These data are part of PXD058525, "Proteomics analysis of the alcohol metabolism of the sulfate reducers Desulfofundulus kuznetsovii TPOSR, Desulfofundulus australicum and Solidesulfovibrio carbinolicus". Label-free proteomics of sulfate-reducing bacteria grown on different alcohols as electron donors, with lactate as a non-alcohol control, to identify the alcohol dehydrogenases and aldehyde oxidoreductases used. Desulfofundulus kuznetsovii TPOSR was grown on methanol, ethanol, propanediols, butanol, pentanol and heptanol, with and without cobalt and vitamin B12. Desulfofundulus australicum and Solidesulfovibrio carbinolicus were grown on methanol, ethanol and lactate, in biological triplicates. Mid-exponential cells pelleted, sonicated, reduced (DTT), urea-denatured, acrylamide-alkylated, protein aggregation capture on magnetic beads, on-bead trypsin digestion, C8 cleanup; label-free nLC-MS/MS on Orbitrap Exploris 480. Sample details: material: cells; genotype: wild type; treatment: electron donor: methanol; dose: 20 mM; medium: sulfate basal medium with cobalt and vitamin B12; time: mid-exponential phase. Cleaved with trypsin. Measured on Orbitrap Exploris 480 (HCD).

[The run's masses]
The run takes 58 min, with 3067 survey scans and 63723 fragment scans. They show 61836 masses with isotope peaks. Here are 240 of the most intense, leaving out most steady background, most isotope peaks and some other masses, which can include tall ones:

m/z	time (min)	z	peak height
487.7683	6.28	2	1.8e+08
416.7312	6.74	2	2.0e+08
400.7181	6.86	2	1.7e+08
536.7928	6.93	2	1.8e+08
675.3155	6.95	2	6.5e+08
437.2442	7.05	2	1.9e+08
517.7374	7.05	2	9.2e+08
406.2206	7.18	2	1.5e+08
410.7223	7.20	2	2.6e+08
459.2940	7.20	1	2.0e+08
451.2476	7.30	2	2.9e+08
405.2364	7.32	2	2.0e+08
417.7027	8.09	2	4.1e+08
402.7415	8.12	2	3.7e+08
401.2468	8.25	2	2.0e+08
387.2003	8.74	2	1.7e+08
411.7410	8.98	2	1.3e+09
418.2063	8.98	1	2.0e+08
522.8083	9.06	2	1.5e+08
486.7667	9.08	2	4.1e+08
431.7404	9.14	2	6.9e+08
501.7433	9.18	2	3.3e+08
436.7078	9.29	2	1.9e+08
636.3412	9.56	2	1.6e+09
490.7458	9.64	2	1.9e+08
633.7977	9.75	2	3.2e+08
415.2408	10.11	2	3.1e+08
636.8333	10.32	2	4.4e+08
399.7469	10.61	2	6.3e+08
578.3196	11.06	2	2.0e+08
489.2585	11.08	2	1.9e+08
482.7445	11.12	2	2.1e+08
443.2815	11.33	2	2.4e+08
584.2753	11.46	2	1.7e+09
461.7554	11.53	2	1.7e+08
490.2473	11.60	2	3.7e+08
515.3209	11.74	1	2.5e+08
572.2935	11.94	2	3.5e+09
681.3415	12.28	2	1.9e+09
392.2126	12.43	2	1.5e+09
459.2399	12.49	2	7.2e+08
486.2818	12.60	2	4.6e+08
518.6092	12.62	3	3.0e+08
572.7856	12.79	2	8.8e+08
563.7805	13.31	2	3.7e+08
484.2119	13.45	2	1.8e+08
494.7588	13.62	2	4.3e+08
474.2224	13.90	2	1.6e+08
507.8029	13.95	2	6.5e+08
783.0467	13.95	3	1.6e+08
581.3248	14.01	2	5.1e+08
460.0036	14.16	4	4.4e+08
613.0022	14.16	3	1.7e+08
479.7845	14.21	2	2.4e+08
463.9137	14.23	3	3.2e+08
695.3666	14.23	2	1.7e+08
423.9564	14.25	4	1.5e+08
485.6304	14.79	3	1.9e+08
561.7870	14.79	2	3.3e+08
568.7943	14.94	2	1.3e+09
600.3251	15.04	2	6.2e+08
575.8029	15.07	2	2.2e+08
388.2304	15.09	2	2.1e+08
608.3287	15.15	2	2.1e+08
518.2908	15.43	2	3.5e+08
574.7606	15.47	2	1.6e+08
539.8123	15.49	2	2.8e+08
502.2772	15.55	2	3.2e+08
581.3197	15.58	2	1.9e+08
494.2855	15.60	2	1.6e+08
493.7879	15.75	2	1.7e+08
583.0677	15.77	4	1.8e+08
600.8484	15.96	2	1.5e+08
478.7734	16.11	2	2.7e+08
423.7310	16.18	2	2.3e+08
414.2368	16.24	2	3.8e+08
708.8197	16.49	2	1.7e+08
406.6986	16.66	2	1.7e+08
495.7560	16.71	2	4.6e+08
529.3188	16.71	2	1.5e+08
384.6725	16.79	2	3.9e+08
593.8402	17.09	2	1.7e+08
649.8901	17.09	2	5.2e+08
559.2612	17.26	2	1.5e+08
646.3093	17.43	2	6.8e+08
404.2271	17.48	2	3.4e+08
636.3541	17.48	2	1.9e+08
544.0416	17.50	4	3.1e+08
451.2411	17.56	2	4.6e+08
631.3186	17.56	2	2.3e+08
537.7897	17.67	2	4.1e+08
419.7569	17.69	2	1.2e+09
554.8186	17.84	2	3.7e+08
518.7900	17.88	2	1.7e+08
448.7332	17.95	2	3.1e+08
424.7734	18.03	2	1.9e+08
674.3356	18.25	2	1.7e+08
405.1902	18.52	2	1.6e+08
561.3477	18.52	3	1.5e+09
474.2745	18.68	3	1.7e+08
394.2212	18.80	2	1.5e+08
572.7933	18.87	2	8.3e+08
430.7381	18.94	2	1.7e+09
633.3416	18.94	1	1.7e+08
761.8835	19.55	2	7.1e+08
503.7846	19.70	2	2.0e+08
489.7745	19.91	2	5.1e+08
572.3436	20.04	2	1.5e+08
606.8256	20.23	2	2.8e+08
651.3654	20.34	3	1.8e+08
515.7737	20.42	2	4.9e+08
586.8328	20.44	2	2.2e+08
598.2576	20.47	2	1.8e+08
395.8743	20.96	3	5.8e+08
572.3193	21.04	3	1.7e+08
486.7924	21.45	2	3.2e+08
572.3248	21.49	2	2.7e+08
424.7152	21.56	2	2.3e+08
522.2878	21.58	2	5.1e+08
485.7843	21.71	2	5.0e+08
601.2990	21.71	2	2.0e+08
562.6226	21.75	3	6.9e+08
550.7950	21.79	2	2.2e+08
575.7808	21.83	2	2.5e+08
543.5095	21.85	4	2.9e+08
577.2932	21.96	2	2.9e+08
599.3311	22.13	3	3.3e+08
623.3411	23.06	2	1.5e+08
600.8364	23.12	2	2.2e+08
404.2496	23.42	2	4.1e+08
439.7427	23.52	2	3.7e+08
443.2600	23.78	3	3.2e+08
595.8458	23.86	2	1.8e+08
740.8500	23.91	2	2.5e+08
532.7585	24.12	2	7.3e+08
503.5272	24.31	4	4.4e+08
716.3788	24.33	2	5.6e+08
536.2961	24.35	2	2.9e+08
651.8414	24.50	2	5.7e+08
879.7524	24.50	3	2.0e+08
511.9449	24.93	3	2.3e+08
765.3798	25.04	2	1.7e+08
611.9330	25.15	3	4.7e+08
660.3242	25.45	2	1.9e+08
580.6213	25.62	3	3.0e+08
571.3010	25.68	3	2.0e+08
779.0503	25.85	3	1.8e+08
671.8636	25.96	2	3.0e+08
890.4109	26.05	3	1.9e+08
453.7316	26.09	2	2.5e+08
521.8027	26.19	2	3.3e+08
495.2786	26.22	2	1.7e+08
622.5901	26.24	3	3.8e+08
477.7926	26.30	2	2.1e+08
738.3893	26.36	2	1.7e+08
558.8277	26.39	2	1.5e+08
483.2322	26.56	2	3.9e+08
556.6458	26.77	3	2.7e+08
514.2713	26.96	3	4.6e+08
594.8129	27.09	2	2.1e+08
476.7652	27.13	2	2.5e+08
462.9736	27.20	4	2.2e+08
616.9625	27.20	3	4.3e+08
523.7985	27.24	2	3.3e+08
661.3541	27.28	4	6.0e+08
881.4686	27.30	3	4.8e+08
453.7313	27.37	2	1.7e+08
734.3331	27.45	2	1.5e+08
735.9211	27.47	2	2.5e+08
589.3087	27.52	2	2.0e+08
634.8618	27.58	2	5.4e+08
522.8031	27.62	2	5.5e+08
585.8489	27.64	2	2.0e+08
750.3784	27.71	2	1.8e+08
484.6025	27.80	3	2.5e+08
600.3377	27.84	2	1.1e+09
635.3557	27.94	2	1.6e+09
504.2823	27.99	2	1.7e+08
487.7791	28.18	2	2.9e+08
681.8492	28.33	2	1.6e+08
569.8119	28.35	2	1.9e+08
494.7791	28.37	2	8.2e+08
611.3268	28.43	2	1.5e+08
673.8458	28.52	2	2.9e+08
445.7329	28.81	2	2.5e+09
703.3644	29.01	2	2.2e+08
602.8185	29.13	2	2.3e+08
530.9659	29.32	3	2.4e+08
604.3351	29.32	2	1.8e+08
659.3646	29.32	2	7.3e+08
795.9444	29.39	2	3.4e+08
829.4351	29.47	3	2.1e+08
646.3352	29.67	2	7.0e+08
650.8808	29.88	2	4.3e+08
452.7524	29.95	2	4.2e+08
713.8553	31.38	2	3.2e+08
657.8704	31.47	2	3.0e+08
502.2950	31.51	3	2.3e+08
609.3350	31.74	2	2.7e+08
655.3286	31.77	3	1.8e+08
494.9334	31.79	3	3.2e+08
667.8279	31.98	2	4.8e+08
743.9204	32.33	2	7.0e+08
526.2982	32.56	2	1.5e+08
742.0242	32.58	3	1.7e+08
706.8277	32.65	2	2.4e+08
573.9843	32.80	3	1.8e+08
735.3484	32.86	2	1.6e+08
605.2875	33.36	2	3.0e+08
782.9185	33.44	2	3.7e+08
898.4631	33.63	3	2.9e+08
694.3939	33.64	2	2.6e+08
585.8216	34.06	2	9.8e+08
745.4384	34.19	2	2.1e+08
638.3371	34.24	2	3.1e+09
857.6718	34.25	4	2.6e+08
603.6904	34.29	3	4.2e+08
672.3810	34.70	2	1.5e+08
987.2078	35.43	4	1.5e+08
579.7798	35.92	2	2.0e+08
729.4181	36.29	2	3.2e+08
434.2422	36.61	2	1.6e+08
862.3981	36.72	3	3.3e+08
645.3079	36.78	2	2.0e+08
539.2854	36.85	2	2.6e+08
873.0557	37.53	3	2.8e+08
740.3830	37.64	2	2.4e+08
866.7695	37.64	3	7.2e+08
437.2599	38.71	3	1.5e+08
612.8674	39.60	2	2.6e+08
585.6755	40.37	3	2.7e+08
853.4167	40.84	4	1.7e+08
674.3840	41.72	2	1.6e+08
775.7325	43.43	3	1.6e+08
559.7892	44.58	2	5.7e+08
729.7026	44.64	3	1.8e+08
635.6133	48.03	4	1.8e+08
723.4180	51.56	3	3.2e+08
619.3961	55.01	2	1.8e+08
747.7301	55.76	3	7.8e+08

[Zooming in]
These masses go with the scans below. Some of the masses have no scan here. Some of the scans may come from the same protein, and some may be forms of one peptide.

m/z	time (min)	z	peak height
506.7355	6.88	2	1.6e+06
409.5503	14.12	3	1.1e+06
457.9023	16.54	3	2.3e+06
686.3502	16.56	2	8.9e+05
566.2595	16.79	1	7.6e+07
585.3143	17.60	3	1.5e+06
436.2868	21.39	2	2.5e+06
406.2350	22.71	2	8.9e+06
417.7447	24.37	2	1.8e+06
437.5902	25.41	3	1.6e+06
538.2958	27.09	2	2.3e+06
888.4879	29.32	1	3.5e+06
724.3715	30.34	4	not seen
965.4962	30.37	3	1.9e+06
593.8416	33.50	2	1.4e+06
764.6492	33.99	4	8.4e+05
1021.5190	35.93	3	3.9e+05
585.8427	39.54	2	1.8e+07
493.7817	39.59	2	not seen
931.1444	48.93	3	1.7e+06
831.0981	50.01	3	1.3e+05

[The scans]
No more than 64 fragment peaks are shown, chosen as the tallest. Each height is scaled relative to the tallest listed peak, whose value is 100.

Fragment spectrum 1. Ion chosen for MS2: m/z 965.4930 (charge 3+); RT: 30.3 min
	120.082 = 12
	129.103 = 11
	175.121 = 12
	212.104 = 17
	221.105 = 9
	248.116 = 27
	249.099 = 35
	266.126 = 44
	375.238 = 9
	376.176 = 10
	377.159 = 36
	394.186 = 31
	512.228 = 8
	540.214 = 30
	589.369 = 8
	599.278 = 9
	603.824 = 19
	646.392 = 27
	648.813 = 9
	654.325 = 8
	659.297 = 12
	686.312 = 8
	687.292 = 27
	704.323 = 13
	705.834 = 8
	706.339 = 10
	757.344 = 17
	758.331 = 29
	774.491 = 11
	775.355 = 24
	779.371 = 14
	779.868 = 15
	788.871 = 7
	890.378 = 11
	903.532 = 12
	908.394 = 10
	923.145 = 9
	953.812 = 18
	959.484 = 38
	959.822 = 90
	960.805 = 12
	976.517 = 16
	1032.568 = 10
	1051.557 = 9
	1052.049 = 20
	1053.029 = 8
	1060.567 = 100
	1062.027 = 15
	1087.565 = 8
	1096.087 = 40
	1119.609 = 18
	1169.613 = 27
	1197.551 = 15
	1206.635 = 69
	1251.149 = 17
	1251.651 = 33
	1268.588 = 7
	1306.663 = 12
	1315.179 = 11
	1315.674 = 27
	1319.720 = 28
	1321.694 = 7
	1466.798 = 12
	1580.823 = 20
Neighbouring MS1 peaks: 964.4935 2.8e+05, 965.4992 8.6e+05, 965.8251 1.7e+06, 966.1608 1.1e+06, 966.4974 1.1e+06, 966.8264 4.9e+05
Fragment matches: 175.121 y1 | 375.238 y3 | 589.369 y5 | 646.392 y6 | 774.491 y7 | 903.532 y8 | 1032.568 y9 | 1119.609 y10 | 1206.635 y11 | 603.824 y11(2+) | 1319.720 y12 | 1466.798 y13 | 1580.823 y14 | 976.517 y18(2+) | 1060.567 y20(2+) | 1096.087 y21(2+) | 1169.613 y22(2+) | 1251.149 y23(2+) | 1315.179 y24(2+) | 266.126 b2 | 394.186 b3 | 704.323 b5 | 775.355 b6 | 1051.557 y20-H2O(2+) | 1052.049 y20-NH3(2+) | 1087.565 y21-NH3(2+) | 1306.663 y24-NH3(2+) | 248.116 b2-H2O | 249.099 b2-NH3 | 376.176 b3-H2O | 377.159 b3-NH3 | 686.312 b5-H2O | 687.292 b5-NH3 | 757.344 b6-H2O | 758.331 b6-NH3 | 1197.551 b11-H2O | 599.278 b11-H2O(2+) | 648.813 b12-H2O(2+) | 705.834 b13-H2O(2+) | 706.339 b13-NH3(2+) | 779.371 b14-H2O(2+) | 779.868 b14-NH3(2+) | 959.484 precursor-H2O(3+) | 959.822 precursor-NH3(3+) | 120.082 imm F | 1251.651 y23(2+) M+1 | 1315.674 y24(2+) M+1
Proposed peptide: QHQYFAPAGTNVNFISSEEKGTLSLR (99%)
Protein: Diaminopimelate epimerase (dapF, A0A4P6I513, Solidesulfovibrio carbinolicus)

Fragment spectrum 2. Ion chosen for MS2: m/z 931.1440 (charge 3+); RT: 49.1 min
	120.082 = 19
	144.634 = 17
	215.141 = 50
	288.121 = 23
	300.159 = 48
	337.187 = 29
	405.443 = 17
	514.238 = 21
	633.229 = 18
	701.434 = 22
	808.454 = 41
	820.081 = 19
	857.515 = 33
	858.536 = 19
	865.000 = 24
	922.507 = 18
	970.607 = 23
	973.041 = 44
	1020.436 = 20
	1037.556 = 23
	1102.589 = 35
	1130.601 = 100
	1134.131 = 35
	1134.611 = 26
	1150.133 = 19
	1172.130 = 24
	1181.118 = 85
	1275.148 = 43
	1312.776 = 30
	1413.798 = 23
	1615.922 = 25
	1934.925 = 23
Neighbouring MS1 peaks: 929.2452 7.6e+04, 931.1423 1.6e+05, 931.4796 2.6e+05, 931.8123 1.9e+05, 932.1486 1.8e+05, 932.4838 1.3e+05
Fragment matches: 701.434 y6 | 857.515 y8 | 970.607 y9 | 1312.776 y13 | 1413.798 y14 | 1615.922 y16 | 808.454 y16(2+) | 865.000 y17(2+) | 922.507 y18(2+) | 973.041 y19(2+) | 1037.556 y20(2+) | 1130.601 y22(2+) | 1181.118 y23(2+) | 1275.148 y25(2+) | 300.159 b3 | 1934.925 b19 | 514.238 b5-H2O | 215.141 a2 | 288.121 int(TGE)
Proposed peptide: ELGMTGEETDITTTGGEVLGVILRDGK (99%)
Protein: Diaminopimelate epimerase (dapF, A0A4P6I513, Solidesulfovibrio carbinolicus)

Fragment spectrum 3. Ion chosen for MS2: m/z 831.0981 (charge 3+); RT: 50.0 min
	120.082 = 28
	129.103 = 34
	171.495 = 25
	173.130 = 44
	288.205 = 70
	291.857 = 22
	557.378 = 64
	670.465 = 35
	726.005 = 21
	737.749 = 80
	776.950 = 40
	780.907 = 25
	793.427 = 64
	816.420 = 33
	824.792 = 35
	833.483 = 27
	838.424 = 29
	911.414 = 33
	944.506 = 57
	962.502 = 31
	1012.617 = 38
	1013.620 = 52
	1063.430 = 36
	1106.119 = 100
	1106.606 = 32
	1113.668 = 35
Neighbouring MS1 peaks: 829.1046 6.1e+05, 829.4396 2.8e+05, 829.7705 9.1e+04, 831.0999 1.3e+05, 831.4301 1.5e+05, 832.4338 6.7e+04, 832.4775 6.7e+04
Relative to scan 2, the neutral mass is about 300.14 Da lighter. Shifted by that mass: scan 2's y8 to 557.378 (y5 here), y9 to 670.465 (y6 here), y13 to 1012.617 (y10 here), y14 to 1113.668 (y11 here).
Fragment matches: 288.205 y2 | 557.378 y5 | 670.465 y6 | 1012.617 y10 | 1113.668 y11 | 1063.430 b10
Proposed peptide: ELGMTGEETDITTTGGEVLGVILR (90%)
Protein: Diaminopimelate epimerase (dapF, A0A4P6I513, Solidesulfovibrio carbinolicus)

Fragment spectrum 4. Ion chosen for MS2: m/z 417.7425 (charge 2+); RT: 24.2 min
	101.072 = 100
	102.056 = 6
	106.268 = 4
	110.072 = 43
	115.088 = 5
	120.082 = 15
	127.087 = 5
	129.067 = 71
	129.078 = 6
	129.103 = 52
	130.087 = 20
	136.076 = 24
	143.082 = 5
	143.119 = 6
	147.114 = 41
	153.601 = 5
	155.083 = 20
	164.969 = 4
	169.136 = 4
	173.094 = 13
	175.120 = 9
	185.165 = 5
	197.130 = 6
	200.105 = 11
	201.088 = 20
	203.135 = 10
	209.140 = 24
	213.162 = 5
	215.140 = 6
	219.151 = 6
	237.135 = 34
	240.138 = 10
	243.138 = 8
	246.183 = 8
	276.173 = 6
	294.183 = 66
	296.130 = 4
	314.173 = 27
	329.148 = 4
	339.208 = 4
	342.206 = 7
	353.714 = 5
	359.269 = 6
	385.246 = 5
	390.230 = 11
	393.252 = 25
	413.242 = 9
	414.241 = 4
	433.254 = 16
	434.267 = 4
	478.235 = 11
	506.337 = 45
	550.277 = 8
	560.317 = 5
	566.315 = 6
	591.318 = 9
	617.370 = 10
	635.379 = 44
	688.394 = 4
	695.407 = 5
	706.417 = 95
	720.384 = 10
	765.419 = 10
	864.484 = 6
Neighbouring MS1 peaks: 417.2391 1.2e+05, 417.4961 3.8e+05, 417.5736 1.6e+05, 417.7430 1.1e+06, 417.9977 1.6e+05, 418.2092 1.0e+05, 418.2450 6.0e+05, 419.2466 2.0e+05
Fragment matches: 147.114 y1 | 294.183 y2 | 393.252 y3 | 506.337 y4 | 635.379 y5 | 706.417 y6 | 353.714 y6(2+) | 129.067 b2 | 200.105 b3 | 329.148 b4 | 129.103 y1-H2O | 130.087 y1-NH3 | 276.173 y2-H2O | 617.370 y5-H2O | 101.072 a2 | 115.088 int(AA-CO) | 143.082 int(AA) | 173.094 int(AE-CO) | 185.165 int(LV-CO) | 201.088 int(AE) | 213.162 int(LV) | 314.173 int(AEL) | 342.206 int(ELV) | 413.242 int(AELV) | 102.056 imm E | 120.082 imm F
Proposed peptide: GAAELVFK (99%)
Protein: Diaminopimelate epimerase (dapF, A0A4P6I513, Solidesulfovibrio carbinolicus)

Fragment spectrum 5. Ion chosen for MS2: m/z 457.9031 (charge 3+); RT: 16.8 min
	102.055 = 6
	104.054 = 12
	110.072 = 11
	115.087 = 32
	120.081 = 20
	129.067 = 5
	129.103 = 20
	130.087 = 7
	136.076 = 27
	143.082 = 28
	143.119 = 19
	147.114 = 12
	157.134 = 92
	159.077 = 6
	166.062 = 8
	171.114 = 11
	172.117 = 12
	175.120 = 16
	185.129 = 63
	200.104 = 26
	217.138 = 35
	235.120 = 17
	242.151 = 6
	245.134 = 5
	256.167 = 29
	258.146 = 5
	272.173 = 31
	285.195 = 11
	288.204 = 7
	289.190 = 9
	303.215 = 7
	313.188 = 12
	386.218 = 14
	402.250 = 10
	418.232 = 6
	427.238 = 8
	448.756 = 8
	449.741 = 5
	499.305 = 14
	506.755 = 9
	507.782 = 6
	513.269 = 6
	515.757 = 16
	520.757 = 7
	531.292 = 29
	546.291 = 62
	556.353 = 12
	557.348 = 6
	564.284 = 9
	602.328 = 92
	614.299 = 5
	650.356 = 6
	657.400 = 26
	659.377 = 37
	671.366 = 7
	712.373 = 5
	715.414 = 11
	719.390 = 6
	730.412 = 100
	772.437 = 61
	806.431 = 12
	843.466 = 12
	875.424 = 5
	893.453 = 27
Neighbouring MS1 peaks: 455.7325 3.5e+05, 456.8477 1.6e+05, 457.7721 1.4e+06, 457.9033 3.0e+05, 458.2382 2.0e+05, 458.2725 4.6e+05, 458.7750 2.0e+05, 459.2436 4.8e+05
Fragment matches: 175.120 y1 | 272.173 y2 | 386.218 y3 | 499.305 y4 | 719.390 y6 | 806.431 y7 | 893.453 y8 | 515.757 y9(2+) | 564.284 y10(2+) | 245.134 b2 | 506.755 y9-H2O(2+) | 217.138 a2 | 104.054 imm M | 110.072 imm H | 136.076 imm Y
Proposed peptide: MLPHSSGYINPR (99%)
Protein: asparagine synthase (glutamine-hydrolyzing) (asnB, A0A4P6HH42, Solidesulfovibrio carbinolicus)
Looks chimeric with: AAGLAENLR [z=2] - 143.082 b2 | 200.104 b3 | 288.204 y2 | 313.188 b4 | 402.250 y3 | 513.269 b6 | 531.292 y4 | 602.328 y5 | 715.414 y6 | 772.437 y7

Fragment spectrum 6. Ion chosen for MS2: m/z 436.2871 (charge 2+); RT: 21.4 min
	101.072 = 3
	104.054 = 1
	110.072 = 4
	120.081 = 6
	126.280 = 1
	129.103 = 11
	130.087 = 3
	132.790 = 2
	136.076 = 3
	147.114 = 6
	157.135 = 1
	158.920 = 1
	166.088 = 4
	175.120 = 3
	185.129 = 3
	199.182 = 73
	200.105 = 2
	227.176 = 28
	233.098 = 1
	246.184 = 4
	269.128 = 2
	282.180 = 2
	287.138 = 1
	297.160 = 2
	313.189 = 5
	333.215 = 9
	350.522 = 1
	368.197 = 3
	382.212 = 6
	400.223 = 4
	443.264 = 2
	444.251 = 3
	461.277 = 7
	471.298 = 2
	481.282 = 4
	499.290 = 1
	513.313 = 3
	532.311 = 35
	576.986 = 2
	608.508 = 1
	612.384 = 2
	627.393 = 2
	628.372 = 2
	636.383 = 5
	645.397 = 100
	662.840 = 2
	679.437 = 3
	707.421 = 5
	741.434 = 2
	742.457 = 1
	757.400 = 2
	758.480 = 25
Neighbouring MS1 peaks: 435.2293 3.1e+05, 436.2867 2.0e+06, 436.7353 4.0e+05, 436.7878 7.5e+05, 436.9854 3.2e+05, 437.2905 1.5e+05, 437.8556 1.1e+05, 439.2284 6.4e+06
Fragment matches: 147.114 y1 | 246.184 y2 | 333.215 y3 | 461.277 y4 | 532.311 y5 | 645.397 y6 | 758.480 y7 | 227.176 b2 | 129.103 y1-H2O | 130.087 y1-NH3 | 443.264 y4-H2O | 444.251 y4-NH3 | 627.393 y6-H2O | 628.372 y6-NH3 | 199.182 a2 | 157.135 int(LA-CO) | 185.129 int(LA) | 200.105 int(AQ) | 269.128 int(AQS-H2O) | 287.138 int(AQS) | 313.189 int(LAQ) | 400.223 int(LAQS) | 101.072 imm Q
Proposed peptide: LLLAQSVK (99%)
Protein: asparagine synthase (glutamine-hydrolyzing) (asnB, A0A4P6HH42, Solidesulfovibrio carbinolicus)

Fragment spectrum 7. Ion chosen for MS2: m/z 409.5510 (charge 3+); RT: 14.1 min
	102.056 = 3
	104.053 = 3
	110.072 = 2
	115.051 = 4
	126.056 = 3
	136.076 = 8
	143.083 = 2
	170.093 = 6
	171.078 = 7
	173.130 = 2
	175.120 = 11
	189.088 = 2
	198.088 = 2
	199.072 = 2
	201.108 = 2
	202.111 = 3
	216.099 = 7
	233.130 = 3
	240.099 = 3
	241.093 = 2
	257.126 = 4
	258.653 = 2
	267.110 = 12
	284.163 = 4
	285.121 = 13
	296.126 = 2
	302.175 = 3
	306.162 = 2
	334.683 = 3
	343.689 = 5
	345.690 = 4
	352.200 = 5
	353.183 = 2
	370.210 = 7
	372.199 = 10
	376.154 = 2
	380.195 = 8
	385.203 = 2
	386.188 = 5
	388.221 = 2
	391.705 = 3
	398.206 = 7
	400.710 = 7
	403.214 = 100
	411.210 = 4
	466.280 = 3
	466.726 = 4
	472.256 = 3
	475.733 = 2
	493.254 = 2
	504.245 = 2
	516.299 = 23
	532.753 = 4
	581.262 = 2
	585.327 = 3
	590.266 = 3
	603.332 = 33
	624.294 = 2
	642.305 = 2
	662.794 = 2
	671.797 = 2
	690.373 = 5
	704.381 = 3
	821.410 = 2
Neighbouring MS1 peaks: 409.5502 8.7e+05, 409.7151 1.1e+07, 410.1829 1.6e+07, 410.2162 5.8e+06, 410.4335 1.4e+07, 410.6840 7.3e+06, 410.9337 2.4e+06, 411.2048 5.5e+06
Fragment matches: 175.120 y1 | 201.108 y3(2+) | 472.256 y4 | 585.327 y5 | 642.305 b6 | 284.163 y5-H2O(2+) | 170.093 b3-H2O(2+) | 493.254 b5-H2O | 624.294 b6-H2O | 102.056 a1 | 104.053 imm M
Proposed peptide: EARPGMLAPER (90%)
Protein: asparagine synthase (glutamine-hydrolyzing) (asnB, A0A4P6HH42, Solidesulfovibrio carbinolicus)

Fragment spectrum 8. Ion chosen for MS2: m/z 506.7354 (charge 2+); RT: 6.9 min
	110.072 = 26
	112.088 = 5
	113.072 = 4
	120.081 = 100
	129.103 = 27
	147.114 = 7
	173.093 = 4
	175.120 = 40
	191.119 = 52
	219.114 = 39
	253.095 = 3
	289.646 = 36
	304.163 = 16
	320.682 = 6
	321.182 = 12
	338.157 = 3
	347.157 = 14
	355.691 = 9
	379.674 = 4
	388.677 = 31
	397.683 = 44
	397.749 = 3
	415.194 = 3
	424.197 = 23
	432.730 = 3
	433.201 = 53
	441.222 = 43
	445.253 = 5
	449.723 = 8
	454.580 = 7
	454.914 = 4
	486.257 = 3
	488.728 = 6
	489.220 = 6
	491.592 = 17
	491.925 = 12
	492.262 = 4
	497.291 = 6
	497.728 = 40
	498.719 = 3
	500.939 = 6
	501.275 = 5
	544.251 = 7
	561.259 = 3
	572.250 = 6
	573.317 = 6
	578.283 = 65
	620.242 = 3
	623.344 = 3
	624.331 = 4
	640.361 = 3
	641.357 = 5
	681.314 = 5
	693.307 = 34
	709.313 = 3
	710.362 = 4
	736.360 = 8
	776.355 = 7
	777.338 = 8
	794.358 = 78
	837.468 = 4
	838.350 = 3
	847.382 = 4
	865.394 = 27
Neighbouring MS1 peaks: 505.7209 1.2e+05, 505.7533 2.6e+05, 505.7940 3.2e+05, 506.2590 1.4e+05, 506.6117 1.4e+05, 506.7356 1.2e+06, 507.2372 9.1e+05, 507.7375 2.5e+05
Fragment matches: 175.120 y1 | 304.163 y2 | 441.222 y3 | 578.283 y4 | 289.646 y4(2+) | 693.307 y5 | 347.157 y5(2+) | 794.358 y6 | 397.683 y6(2+) | 865.394 y7 | 433.201 y7(2+) | 219.114 b2 | 572.250 b5 | 709.313 b6 | 838.350 b7 | 424.197 y3-NH3 | 561.259 y4-NH3 | 777.338 y6-NH3 | 388.677 y6-H2O(2+) | 847.382 y7-H2O | 191.119 a2 | 544.251 a5 | 681.314 a6 | 497.728 precursor-H2O(2+) | 173.093 int(AT) | 253.095 int(DH) | 110.072 imm H | 112.088 imm R-NH3 | 120.081 imm F
Proposed peptide: FATDHHER (99%)
Protein: asparagine synthase (glutamine-hydrolyzing) (asnB, A0A4P6HH42, Solidesulfovibrio carbinolicus)

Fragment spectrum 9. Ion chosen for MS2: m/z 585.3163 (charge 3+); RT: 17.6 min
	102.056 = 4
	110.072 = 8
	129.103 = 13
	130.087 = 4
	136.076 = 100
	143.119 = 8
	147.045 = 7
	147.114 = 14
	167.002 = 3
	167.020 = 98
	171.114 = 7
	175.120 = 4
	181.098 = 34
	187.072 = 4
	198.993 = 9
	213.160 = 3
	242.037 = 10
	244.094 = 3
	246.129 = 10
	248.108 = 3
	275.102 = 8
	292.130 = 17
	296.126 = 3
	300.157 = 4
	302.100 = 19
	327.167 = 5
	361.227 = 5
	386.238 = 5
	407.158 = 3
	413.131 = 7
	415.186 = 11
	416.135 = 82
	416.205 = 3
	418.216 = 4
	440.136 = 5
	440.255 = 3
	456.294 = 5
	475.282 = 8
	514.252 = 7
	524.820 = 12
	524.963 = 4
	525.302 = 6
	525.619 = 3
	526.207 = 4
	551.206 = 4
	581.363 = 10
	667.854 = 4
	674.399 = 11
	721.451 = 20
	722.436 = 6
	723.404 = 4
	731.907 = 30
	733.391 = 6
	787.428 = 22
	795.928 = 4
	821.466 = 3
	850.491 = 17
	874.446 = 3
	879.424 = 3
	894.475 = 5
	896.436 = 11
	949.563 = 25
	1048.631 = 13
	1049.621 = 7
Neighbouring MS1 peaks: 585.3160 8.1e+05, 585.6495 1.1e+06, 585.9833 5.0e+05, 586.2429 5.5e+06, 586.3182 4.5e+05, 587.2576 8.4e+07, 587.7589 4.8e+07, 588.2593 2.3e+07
Fragment matches: 147.114 y1 | 721.451 y6 | 361.227 y6(2+) | 850.491 y7 | 949.563 y8 | 475.282 y8(2+) | 1048.631 y9 | 524.820 y9(2+) | 581.363 y10(2+) | 674.399 y12(2+) | 731.907 y13(2+) | 292.130 b2 | 407.158 b3 | 129.103 y1-H2O | 130.087 y1-NH3 | 787.428 y14-NH3(2+) | 275.102 b2-NH3 | 187.072 int(GE) | 213.160 int(IV) | 244.094 int(QD) | 300.157 int(GEI) | 302.100 int(DGE) | 415.186 int(DGEI) | 102.056 imm E | 110.072 imm H | 136.076 imm Y
Proposed peptide: YQDGEIVVEHPALRK (99%)
Protein: DUF342 domain-containing protein (C3Y92_01780, A0A4P6HLU3, Solidesulfovibrio carbinolicus)

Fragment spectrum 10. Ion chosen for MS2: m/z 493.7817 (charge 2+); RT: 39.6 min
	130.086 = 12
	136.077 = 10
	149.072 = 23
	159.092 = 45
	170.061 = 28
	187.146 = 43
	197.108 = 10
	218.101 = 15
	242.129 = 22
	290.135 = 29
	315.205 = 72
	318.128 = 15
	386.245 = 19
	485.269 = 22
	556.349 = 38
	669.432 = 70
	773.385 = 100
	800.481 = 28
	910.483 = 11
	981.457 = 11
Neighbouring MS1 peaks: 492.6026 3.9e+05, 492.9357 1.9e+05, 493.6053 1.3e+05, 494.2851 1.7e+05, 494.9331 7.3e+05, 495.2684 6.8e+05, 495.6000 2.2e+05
Fragment matches: 315.205 y3 | 386.245 y4 | 556.349 y6 | 669.432 y7 | 800.481 y8 | 318.128 b2 | 130.086 y1-NH3 | 290.135 a2 | 485.269 precursor-NH3(2+) | 159.092 imm W
Proposed peptide: WMLGLAPAK (99%)
Protein: Diaminopimelate epimerase (dapF, A0A4P6I513, Solidesulfovibrio carbinolicus)

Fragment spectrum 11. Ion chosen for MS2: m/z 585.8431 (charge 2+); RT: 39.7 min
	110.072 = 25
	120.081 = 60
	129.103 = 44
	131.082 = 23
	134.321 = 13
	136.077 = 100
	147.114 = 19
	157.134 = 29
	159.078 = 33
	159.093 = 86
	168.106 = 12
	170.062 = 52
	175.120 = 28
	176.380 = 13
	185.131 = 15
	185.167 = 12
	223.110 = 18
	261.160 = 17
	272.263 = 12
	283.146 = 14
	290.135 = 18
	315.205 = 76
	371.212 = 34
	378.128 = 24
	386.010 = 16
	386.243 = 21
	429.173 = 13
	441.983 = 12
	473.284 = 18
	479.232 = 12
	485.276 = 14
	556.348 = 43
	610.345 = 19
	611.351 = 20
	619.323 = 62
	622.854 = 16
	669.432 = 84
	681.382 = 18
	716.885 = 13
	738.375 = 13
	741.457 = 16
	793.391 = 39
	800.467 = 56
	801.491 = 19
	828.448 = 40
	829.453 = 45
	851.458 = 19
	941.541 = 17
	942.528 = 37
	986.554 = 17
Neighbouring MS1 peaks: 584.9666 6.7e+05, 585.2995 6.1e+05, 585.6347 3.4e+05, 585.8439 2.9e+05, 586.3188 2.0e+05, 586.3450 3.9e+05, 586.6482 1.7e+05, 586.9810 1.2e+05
Compared with scan 10, the neutral mass is about 184.12 Da heavier. Shared peaks include scan 10's y3, y4, y6, y7 and y8.
Fragment matches: 147.114 y1 | 315.205 y3 | 386.243 y4 | 556.348 y6 | 669.432 y7 | 800.467 y8 | 986.554 y9 | 185.131 b2 | 371.212 b3 | 129.103 y1-H2O | 485.276 y9-NH3(2+) | 157.134 a2 | 159.093 imm W
Proposed peptide: LAWMLGLAPAK (99%)
Protein: Diaminopimelate epimerase (dapF, A0A4P6I513, Solidesulfovibrio carbinolicus)
Looks chimeric with: ASYDDFLIFAHAVQR [z=3] - 159.078 b2 | 175.120 y1 | 473.284 y4 | 610.345 y5 | 681.382 y6 | 828.448 y7 | 941.541 y8

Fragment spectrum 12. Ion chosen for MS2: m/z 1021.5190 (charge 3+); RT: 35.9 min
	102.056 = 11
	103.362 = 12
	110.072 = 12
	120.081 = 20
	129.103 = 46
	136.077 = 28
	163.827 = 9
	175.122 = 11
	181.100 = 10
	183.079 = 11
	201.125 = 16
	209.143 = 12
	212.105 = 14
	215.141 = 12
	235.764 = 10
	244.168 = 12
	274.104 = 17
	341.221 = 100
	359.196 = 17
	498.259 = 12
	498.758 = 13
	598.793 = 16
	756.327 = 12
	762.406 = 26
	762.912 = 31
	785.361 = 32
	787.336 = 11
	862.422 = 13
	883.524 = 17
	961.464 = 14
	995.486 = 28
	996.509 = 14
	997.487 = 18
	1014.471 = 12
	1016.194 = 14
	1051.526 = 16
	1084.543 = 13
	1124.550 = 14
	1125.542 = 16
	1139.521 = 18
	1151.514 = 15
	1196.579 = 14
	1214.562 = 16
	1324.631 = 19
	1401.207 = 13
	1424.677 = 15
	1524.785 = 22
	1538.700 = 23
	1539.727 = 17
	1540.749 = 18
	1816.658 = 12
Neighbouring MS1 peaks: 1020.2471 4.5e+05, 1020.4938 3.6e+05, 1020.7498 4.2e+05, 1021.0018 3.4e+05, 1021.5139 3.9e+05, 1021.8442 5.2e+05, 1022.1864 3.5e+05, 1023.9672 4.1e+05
Fragment matches: 244.168 y2 | 341.221 y3 | 883.524 y8 | 762.406 y14(2+) | 785.361 b8 | 995.486 b10 | 498.259 b10(2+) | 1124.550 b11 | 1324.631 b13 | 1538.700 b15 | 129.103 y1-H2O | 209.143 a2 | 274.104 int(GTD) | 102.056 imm E | 110.072 imm H | 120.081 imm F | 498.758 b10(2+) M+1 | 762.912 y14(2+) M+1
Proposed peptide: HVFGTDAGPIEAEVDPDSNQVTVQLTPPK picked at isotope +1 (80%); else HVFGTDAGPIEAEVDPDSN(+0.98)QVTVQLTPPK (10%)
Either deamidation, or the instrument picked a heavier isotope.
Protein: Diaminopimelate epimerase (dapF, A0A4P6I513, Solidesulfovibrio carbinolicus)

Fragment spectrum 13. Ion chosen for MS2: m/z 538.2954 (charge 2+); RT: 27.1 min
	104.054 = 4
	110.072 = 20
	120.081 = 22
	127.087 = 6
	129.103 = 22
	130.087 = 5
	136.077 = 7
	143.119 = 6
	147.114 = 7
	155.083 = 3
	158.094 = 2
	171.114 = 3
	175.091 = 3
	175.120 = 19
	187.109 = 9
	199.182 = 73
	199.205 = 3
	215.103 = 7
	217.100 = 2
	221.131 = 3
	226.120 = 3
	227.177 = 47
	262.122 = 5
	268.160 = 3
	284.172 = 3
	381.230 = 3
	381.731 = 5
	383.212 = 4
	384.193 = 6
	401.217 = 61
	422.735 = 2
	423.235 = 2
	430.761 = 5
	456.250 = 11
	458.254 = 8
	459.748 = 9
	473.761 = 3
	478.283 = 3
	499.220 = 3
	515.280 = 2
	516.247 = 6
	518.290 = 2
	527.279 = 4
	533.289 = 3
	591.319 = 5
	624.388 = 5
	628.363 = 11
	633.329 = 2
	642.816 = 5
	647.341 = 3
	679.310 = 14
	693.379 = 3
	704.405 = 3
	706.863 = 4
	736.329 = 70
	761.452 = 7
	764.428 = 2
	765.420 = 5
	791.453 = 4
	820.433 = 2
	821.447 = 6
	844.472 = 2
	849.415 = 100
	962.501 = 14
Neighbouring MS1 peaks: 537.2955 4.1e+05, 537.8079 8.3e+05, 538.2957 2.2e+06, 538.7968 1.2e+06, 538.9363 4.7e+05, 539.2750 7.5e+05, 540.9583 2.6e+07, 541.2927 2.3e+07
Fragment matches: 175.120 y1 | 401.217 y3 | 516.247 y4 | 679.310 y5 | 736.329 y6 | 849.415 y7 | 962.501 y8 | 227.177 b2 | 158.094 y1-NH3 | 384.193 y3-NH3 | 499.220 y4-NH3 | 199.182 a2 | 143.119 int(LG-CO) | 171.114 int(LG) | 136.077 imm Y
Proposed peptide: ILLGYDPER (99%)
Protein: DUF342 domain-containing protein (C3Y92_01780, A0A4P6HLU3, Solidesulfovibrio carbinolicus)

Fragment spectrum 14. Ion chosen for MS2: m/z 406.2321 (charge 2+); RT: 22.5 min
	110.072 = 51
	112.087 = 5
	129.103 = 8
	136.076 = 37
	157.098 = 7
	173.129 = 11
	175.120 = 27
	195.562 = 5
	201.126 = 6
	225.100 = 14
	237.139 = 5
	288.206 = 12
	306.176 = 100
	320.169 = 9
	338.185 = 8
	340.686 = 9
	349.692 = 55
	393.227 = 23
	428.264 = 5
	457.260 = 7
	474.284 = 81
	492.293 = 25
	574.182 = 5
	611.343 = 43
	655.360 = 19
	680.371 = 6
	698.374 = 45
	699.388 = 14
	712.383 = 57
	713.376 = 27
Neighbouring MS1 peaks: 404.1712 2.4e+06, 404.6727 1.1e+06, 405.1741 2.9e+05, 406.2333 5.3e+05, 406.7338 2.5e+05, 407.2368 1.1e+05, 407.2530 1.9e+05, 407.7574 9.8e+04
Fragment matches: 175.120 y1 | 393.227 y3 | 492.293 y4 | 655.360 y5 | 712.383 y6 | 157.098 b2 | 474.284 y4-H2O | 129.103 a2 | 112.087 imm R-NH3 | 136.076 imm Y
Proposed peptide: VGYVFAR (90%)
Protein: asparagine synthase (glutamine-hydrolyzing) (asnB, A0A4P6HH42, Solidesulfovibrio carbinolicus)

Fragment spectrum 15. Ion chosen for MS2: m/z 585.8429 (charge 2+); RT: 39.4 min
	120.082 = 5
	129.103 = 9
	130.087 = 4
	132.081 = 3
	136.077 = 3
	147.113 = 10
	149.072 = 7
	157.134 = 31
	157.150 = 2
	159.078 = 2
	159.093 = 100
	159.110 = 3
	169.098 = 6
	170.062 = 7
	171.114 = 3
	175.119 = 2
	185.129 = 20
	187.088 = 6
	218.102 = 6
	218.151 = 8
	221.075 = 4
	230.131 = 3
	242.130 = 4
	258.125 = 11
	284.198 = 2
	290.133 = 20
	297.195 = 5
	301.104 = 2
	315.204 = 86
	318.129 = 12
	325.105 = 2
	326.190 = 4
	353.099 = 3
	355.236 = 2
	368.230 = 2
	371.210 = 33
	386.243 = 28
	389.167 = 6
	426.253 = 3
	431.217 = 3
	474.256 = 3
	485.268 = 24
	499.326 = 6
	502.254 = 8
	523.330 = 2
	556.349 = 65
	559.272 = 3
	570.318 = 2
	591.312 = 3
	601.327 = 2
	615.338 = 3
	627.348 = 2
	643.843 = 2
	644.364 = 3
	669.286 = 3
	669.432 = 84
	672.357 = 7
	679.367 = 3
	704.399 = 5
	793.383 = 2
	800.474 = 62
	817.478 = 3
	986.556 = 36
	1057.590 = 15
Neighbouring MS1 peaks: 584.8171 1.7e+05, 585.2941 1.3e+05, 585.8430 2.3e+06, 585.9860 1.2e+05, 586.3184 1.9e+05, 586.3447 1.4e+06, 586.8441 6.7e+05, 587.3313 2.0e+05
Same precursor as scan 11 and at about the same time. Shared peaks include scan 11's b3, y1, y3, y4, y6, y7, y8 and y9.
Fragment matches: 147.113 y1 | 218.151 y2 | 315.204 y3 | 386.243 y4 | 499.326 y5 | 556.349 y6 | 669.432 y7 | 800.474 y8 | 986.556 y9 | 1057.590 y10 | 185.129 b2 | 371.210 b3 | 502.254 b4 | 615.338 b5 | 672.357 b6 | 129.103 y1-H2O | 130.087 y1-NH3 | 297.195 y3-H2O | 368.230 y4-H2O | 485.268 y9-NH3(2+) | 157.134 a2 | 474.256 a4 | 644.364 a6 | 169.098 int(AP) | 171.114 int(LG) | 230.131 int(AW-CO) | 258.125 int(AW) | 284.198 int(LGL) | 290.133 int(WM-CO) | 318.129 int(WM) | 355.236 int(LGLA) | 389.167 int(AWM) | 431.217 int(WML) | 159.093 imm W
Proposed peptide: LAWMLGLAPAK (99%)
Protein: Diaminopimelate epimerase (dapF, A0A4P6I513, Solidesulfovibrio carbinolicus)

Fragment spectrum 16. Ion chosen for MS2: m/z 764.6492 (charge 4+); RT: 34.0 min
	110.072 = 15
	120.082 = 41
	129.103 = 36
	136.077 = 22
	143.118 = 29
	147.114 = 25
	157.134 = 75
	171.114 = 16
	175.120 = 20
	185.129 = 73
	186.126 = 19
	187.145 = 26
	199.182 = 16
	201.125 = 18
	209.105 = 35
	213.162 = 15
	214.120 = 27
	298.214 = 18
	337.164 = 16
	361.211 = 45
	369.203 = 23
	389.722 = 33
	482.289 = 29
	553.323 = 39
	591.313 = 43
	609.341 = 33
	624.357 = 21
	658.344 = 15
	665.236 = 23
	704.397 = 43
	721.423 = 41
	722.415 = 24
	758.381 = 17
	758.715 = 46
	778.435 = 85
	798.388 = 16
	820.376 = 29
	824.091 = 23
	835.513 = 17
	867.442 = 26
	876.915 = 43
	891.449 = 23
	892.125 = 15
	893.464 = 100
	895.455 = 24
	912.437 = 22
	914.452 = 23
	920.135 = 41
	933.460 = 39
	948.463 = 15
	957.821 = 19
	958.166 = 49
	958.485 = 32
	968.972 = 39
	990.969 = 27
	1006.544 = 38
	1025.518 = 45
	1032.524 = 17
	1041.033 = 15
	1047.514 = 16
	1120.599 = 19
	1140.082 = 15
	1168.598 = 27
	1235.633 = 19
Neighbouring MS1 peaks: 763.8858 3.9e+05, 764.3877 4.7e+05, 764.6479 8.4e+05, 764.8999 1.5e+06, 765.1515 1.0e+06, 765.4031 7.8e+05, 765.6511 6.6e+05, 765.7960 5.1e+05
Fragment matches: 175.120 y1 | 369.203 y3 | 482.289 y4 | 553.323 y5 | 624.357 y6 | 721.423 y7 | 361.211 y7(2+) | 778.435 y8 | 389.722 y8(2+) | 893.464 y9 | 1006.544 y10 | 867.442 y26(3+) | 920.135 y28(3+) | 957.821 y29(3+) | 185.129 b2 | 298.214 b3 | 912.437 b19(2+) | 968.972 b20(2+) | 1025.518 b21(2+) | 704.397 y7-NH3 | 157.134 a2 | 143.118 int(GL-CO) | 171.114 int(GL) | 201.125 int(LS) | 209.105 int(AH) | 110.072 imm H
Proposed peptide: ALLSAMTGAMAHRGPDGEGLLIDGPAALGHR (90%)
Protein: asparagine synthase (glutamine-hydrolyzing) (asnB, A0A4P6HH42, Solidesulfovibrio carbinolicus)

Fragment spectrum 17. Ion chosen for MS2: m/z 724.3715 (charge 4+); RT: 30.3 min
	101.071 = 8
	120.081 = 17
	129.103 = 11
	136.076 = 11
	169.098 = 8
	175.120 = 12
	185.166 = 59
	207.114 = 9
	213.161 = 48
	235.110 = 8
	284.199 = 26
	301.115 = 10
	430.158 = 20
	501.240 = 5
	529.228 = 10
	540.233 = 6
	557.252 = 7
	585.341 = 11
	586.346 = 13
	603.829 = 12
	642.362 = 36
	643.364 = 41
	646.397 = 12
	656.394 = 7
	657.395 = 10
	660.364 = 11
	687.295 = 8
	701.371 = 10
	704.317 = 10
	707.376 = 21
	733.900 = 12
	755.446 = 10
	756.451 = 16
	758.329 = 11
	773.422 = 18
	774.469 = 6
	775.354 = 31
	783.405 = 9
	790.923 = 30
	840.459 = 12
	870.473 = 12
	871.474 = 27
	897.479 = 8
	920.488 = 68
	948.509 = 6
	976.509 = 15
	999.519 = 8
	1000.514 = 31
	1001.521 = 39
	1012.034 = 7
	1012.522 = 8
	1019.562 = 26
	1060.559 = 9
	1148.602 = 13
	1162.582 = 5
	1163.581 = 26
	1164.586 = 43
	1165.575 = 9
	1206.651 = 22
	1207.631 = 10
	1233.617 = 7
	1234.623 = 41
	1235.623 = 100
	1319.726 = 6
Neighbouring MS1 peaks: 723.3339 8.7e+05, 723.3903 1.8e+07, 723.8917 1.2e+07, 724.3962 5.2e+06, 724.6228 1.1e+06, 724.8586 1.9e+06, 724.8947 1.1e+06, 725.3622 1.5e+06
The same neutral mass as scan 1, at another charge and at about the same time. The peaks in common include scan 1's b6, y1, y6, y11, y11(2+), y12, y18(2+) and y20(2+).
Fragment matches: 175.120 y1 | 646.397 y6 | 1206.651 y11 | 603.829 y11(2+) | 1319.726 y12 | 660.364 y12(2+) | 733.900 y13(2+) | 790.923 y14(2+) | 840.459 y15(2+) | 897.479 y16(2+) | 976.509 y18(2+) | 1012.034 y19(2+) | 1060.559 y20(2+) | 707.376 y20(3+) | 557.252 b4 | 704.317 b5 | 775.354 b6 | 687.295 b5-NH3 | 758.329 b6-NH3 | 101.071 a1 | 120.081 imm F | 136.076 imm Y
Proposed peptide: QHQYFAPAGTNVNFISSEEKGTLSLR (99%)
Protein: Diaminopimelate epimerase (dapF, A0A4P6I513, Solidesulfovibrio carbinolicus)
Looks chimeric with: VIAYEDLGPEAIR [z=2] - 213.161 b2 | 284.199 b3 | 585.341 y5 | 642.362 y6 | 755.446 y7 | 870.473 y8 | 999.519 y9 | 1162.582 y10 | 1233.617 y11

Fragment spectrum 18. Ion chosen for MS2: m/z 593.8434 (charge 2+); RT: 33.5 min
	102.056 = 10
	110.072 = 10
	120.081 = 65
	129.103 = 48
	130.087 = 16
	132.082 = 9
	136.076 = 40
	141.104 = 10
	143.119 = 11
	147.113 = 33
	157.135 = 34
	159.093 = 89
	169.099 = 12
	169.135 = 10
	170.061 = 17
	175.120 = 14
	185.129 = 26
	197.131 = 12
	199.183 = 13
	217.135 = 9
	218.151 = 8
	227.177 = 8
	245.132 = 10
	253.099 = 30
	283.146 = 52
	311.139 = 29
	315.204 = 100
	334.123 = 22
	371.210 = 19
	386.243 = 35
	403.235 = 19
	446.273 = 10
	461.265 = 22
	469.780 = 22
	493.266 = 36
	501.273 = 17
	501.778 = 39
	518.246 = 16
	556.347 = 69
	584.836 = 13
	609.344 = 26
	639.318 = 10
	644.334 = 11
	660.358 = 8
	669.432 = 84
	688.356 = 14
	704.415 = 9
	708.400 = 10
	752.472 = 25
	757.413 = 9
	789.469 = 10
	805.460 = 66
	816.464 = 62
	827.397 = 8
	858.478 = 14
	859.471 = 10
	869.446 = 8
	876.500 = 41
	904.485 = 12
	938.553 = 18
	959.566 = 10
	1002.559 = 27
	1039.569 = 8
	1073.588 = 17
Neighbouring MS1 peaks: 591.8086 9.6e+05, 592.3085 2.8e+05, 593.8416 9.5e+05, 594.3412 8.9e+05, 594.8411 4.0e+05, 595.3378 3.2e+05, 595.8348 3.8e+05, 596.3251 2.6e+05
Against scan 11, the neutral mass is about 16.00 Da heavier. Shared peaks include scan 11's b2, b3, y1, y3, y4, y6 and y7. Shifted by that mass: scan 11's y8 to 816.464, y9 to 1002.559.
Fragment matches: 147.113 y1 | 218.151 y2 | 315.204 y3 | 386.243 y4 | 556.347 y6 | 669.432 y7 | 816.464 y8 | 1002.559 y9 | 501.778 y9(2+) | 1073.588 y10 | 185.129 b2 | 371.210 b3 | 518.246 b4 | 688.356 b6 | 129.103 y1-H2O | 130.087 y1-NH3 | 752.472 y8-CH4SO | 938.553 y9-CH4SO | 469.780 y9-CH4SO(2+) | 493.266 y9-NH3(2+) | 157.135 a2 | 660.358 a6 | 584.836 precursor-H2O(2+) | 141.104 int(AP-CO) | 169.099 int(AP) | 334.123 int(WM(+15.99)) | 159.093 imm W
Proposed peptide: LAWM(+15.99)LGLAPAK (99%)
Protein: Diaminopimelate epimerase (dapF, A0A4P6I513, Solidesulfovibrio carbinolicus)

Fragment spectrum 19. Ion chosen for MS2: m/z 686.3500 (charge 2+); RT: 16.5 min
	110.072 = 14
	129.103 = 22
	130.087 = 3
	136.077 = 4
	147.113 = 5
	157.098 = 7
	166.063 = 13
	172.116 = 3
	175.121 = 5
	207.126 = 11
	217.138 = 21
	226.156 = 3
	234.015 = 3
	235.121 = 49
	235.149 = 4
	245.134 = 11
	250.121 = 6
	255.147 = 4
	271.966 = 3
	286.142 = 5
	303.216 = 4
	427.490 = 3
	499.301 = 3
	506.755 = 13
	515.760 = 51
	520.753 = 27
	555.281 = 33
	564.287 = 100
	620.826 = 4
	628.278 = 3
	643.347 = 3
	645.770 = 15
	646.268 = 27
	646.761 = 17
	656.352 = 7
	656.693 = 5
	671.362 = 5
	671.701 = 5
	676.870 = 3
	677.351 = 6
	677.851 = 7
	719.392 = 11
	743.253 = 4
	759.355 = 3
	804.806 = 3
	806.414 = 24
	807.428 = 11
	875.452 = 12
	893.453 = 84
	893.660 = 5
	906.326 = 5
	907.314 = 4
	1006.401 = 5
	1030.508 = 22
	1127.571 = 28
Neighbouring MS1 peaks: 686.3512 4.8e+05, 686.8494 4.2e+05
The same neutral mass as scan 5, at another charge and at about the same time. Shared peaks include scan 5's b2, y1, y4, y6, y7, y8, y9(2+) and y10(2+).
Fragment matches: 175.121 y1 | 499.301 y4 | 719.392 y6 | 806.414 y7 | 893.453 y8 | 1030.508 y9 | 515.760 y9(2+) | 1127.571 y10 | 564.287 y10(2+) | 620.826 y11(2+) | 245.134 b2 | 255.147 y2-NH3 | 875.452 y8-H2O | 506.755 y9-H2O(2+) | 555.281 y10-H2O(2+) | 217.138 a2 | 677.351 precursor-H2O(2+) | 207.126 int(PH-CO) | 235.121 int(PH) | 110.072 imm H | 136.077 imm Y | 677.851 precursor-H2O(2+) M+1
Proposed peptide: MLPHSSGYINPR (99%)
Protein: asparagine synthase (glutamine-hydrolyzing) (asnB, A0A4P6HH42, Solidesulfovibrio carbinolicus)

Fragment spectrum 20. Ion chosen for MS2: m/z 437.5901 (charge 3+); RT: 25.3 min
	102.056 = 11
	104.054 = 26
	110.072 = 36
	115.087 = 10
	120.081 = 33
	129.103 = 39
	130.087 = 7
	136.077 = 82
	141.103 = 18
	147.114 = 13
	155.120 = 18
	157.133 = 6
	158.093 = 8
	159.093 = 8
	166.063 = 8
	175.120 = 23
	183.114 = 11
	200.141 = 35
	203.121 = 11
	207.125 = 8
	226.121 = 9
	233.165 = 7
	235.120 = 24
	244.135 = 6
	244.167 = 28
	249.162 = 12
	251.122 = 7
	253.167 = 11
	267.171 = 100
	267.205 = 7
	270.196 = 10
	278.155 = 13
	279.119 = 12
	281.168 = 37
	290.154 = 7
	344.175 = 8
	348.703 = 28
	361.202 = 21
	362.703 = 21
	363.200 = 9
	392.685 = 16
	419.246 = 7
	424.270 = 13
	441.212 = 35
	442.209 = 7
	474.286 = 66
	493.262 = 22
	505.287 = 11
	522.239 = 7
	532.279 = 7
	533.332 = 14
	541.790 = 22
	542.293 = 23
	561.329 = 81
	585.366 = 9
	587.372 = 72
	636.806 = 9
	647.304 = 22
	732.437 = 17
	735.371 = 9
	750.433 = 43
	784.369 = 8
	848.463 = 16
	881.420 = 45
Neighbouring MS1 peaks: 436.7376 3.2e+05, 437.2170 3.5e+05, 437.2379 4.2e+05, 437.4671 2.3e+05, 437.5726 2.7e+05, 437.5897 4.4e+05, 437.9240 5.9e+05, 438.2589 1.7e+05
Fragment matches: 175.120 y1 | 361.202 y2 | 474.286 y3 | 587.372 y4 | 750.433 y5 | 270.196 b2 | 424.270 b4 | 561.329 b5 | 281.168 b5(2+) | 362.703 b6(2+) | 419.246 b7(2+) | 158.093 y1-NH3 | 344.175 y2-NH3 | 253.167 b2-NH3 | 533.332 a5 | 110.072 imm H | 136.077 imm Y | 159.093 imm W
Proposed peptide: LRPGHYLLWR (99%)
Protein: asparagine synthase (glutamine-hydrolyzing) (asnB, A0A4P6HH42, Solidesulfovibrio carbinolicus)
Looks chimeric with: VMDKFMIPHDDIER [z=4] - 532.279 y4 | 647.304 y5 | 784.369 y6 | 881.420 y7

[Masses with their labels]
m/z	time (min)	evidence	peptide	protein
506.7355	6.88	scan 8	FATDHHER	asnB
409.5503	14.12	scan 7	EARPGMLAPER	asnB
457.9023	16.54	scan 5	MLPHSSGYINPR	asnB
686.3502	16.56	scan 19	MLPHSSGYINPR	asnB
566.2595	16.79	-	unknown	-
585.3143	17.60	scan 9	YQDGEIVVEHPALRK	DUF342 domain-containing protein (A0A4P6HLU3)
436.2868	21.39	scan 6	LLLAQSVK	asnB
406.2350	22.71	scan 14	VGYVFAR	asnB
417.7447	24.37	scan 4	GAAELVFK	dapF
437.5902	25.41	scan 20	LRPGHYLLWR	asnB
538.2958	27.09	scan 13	ILLGYDPER	DUF342 domain-containing protein (A0A4P6HLU3)
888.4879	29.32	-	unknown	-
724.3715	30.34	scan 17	QHQYFAPAGTNVNFISSEEKGTLSLR	dapF
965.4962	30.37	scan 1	QHQYFAPAGTNVNFISSEEKGTLSLR	dapF
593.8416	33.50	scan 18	LAWM(+15.99)LGLAPAK	dapF
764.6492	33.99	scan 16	ALLSAMTGAMAHRGPDGEGLLIDGPAALGHR	asnB
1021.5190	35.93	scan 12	HVFGTDAGPIEAEVDPDSNQVTVQLTPPK picked at isotope +1 (uncertain)	dapF
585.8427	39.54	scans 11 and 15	LAWMLGLAPAK	dapF
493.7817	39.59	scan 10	WMLGLAPAK	dapF
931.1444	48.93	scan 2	ELGMTGEETDITTTGGEVLGVILRDGK	dapF
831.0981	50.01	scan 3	ELGMTGEETDITTTGGEVLGVILR	dapF

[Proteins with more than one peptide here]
- Scans 1, 2, 3, 4, 10, 11, 12, 15, 17 and 18: 7 peptides of Diaminopimelate epimerase (dapF, A0A4P6I513, Solidesulfovibrio carbinolicus). These scans cover residues 96-135, 183-208, 234-260 and 265-272 of its 285 residues.
- Scans 5, 6, 7, 8, 14, 16, 19 and 20: 7 peptides of asparagine synthase (glutamine-hydrolyzing) (asnB, A0A4P6HH42, Solidesulfovibrio carbinolicus). These scans cover residues 23-53, 206-215, 247-254, 312-319, 406-417, 453-463 and 484-490 of its 636 residues.
- Scans 9 and 13: 2 peptides of DUF342 domain-containing protein (C3Y92_01780, A0A4P6HLU3, Solidesulfovibrio carbinolicus). These scans cover residues 268-276 and 379-393 of its 393 residues.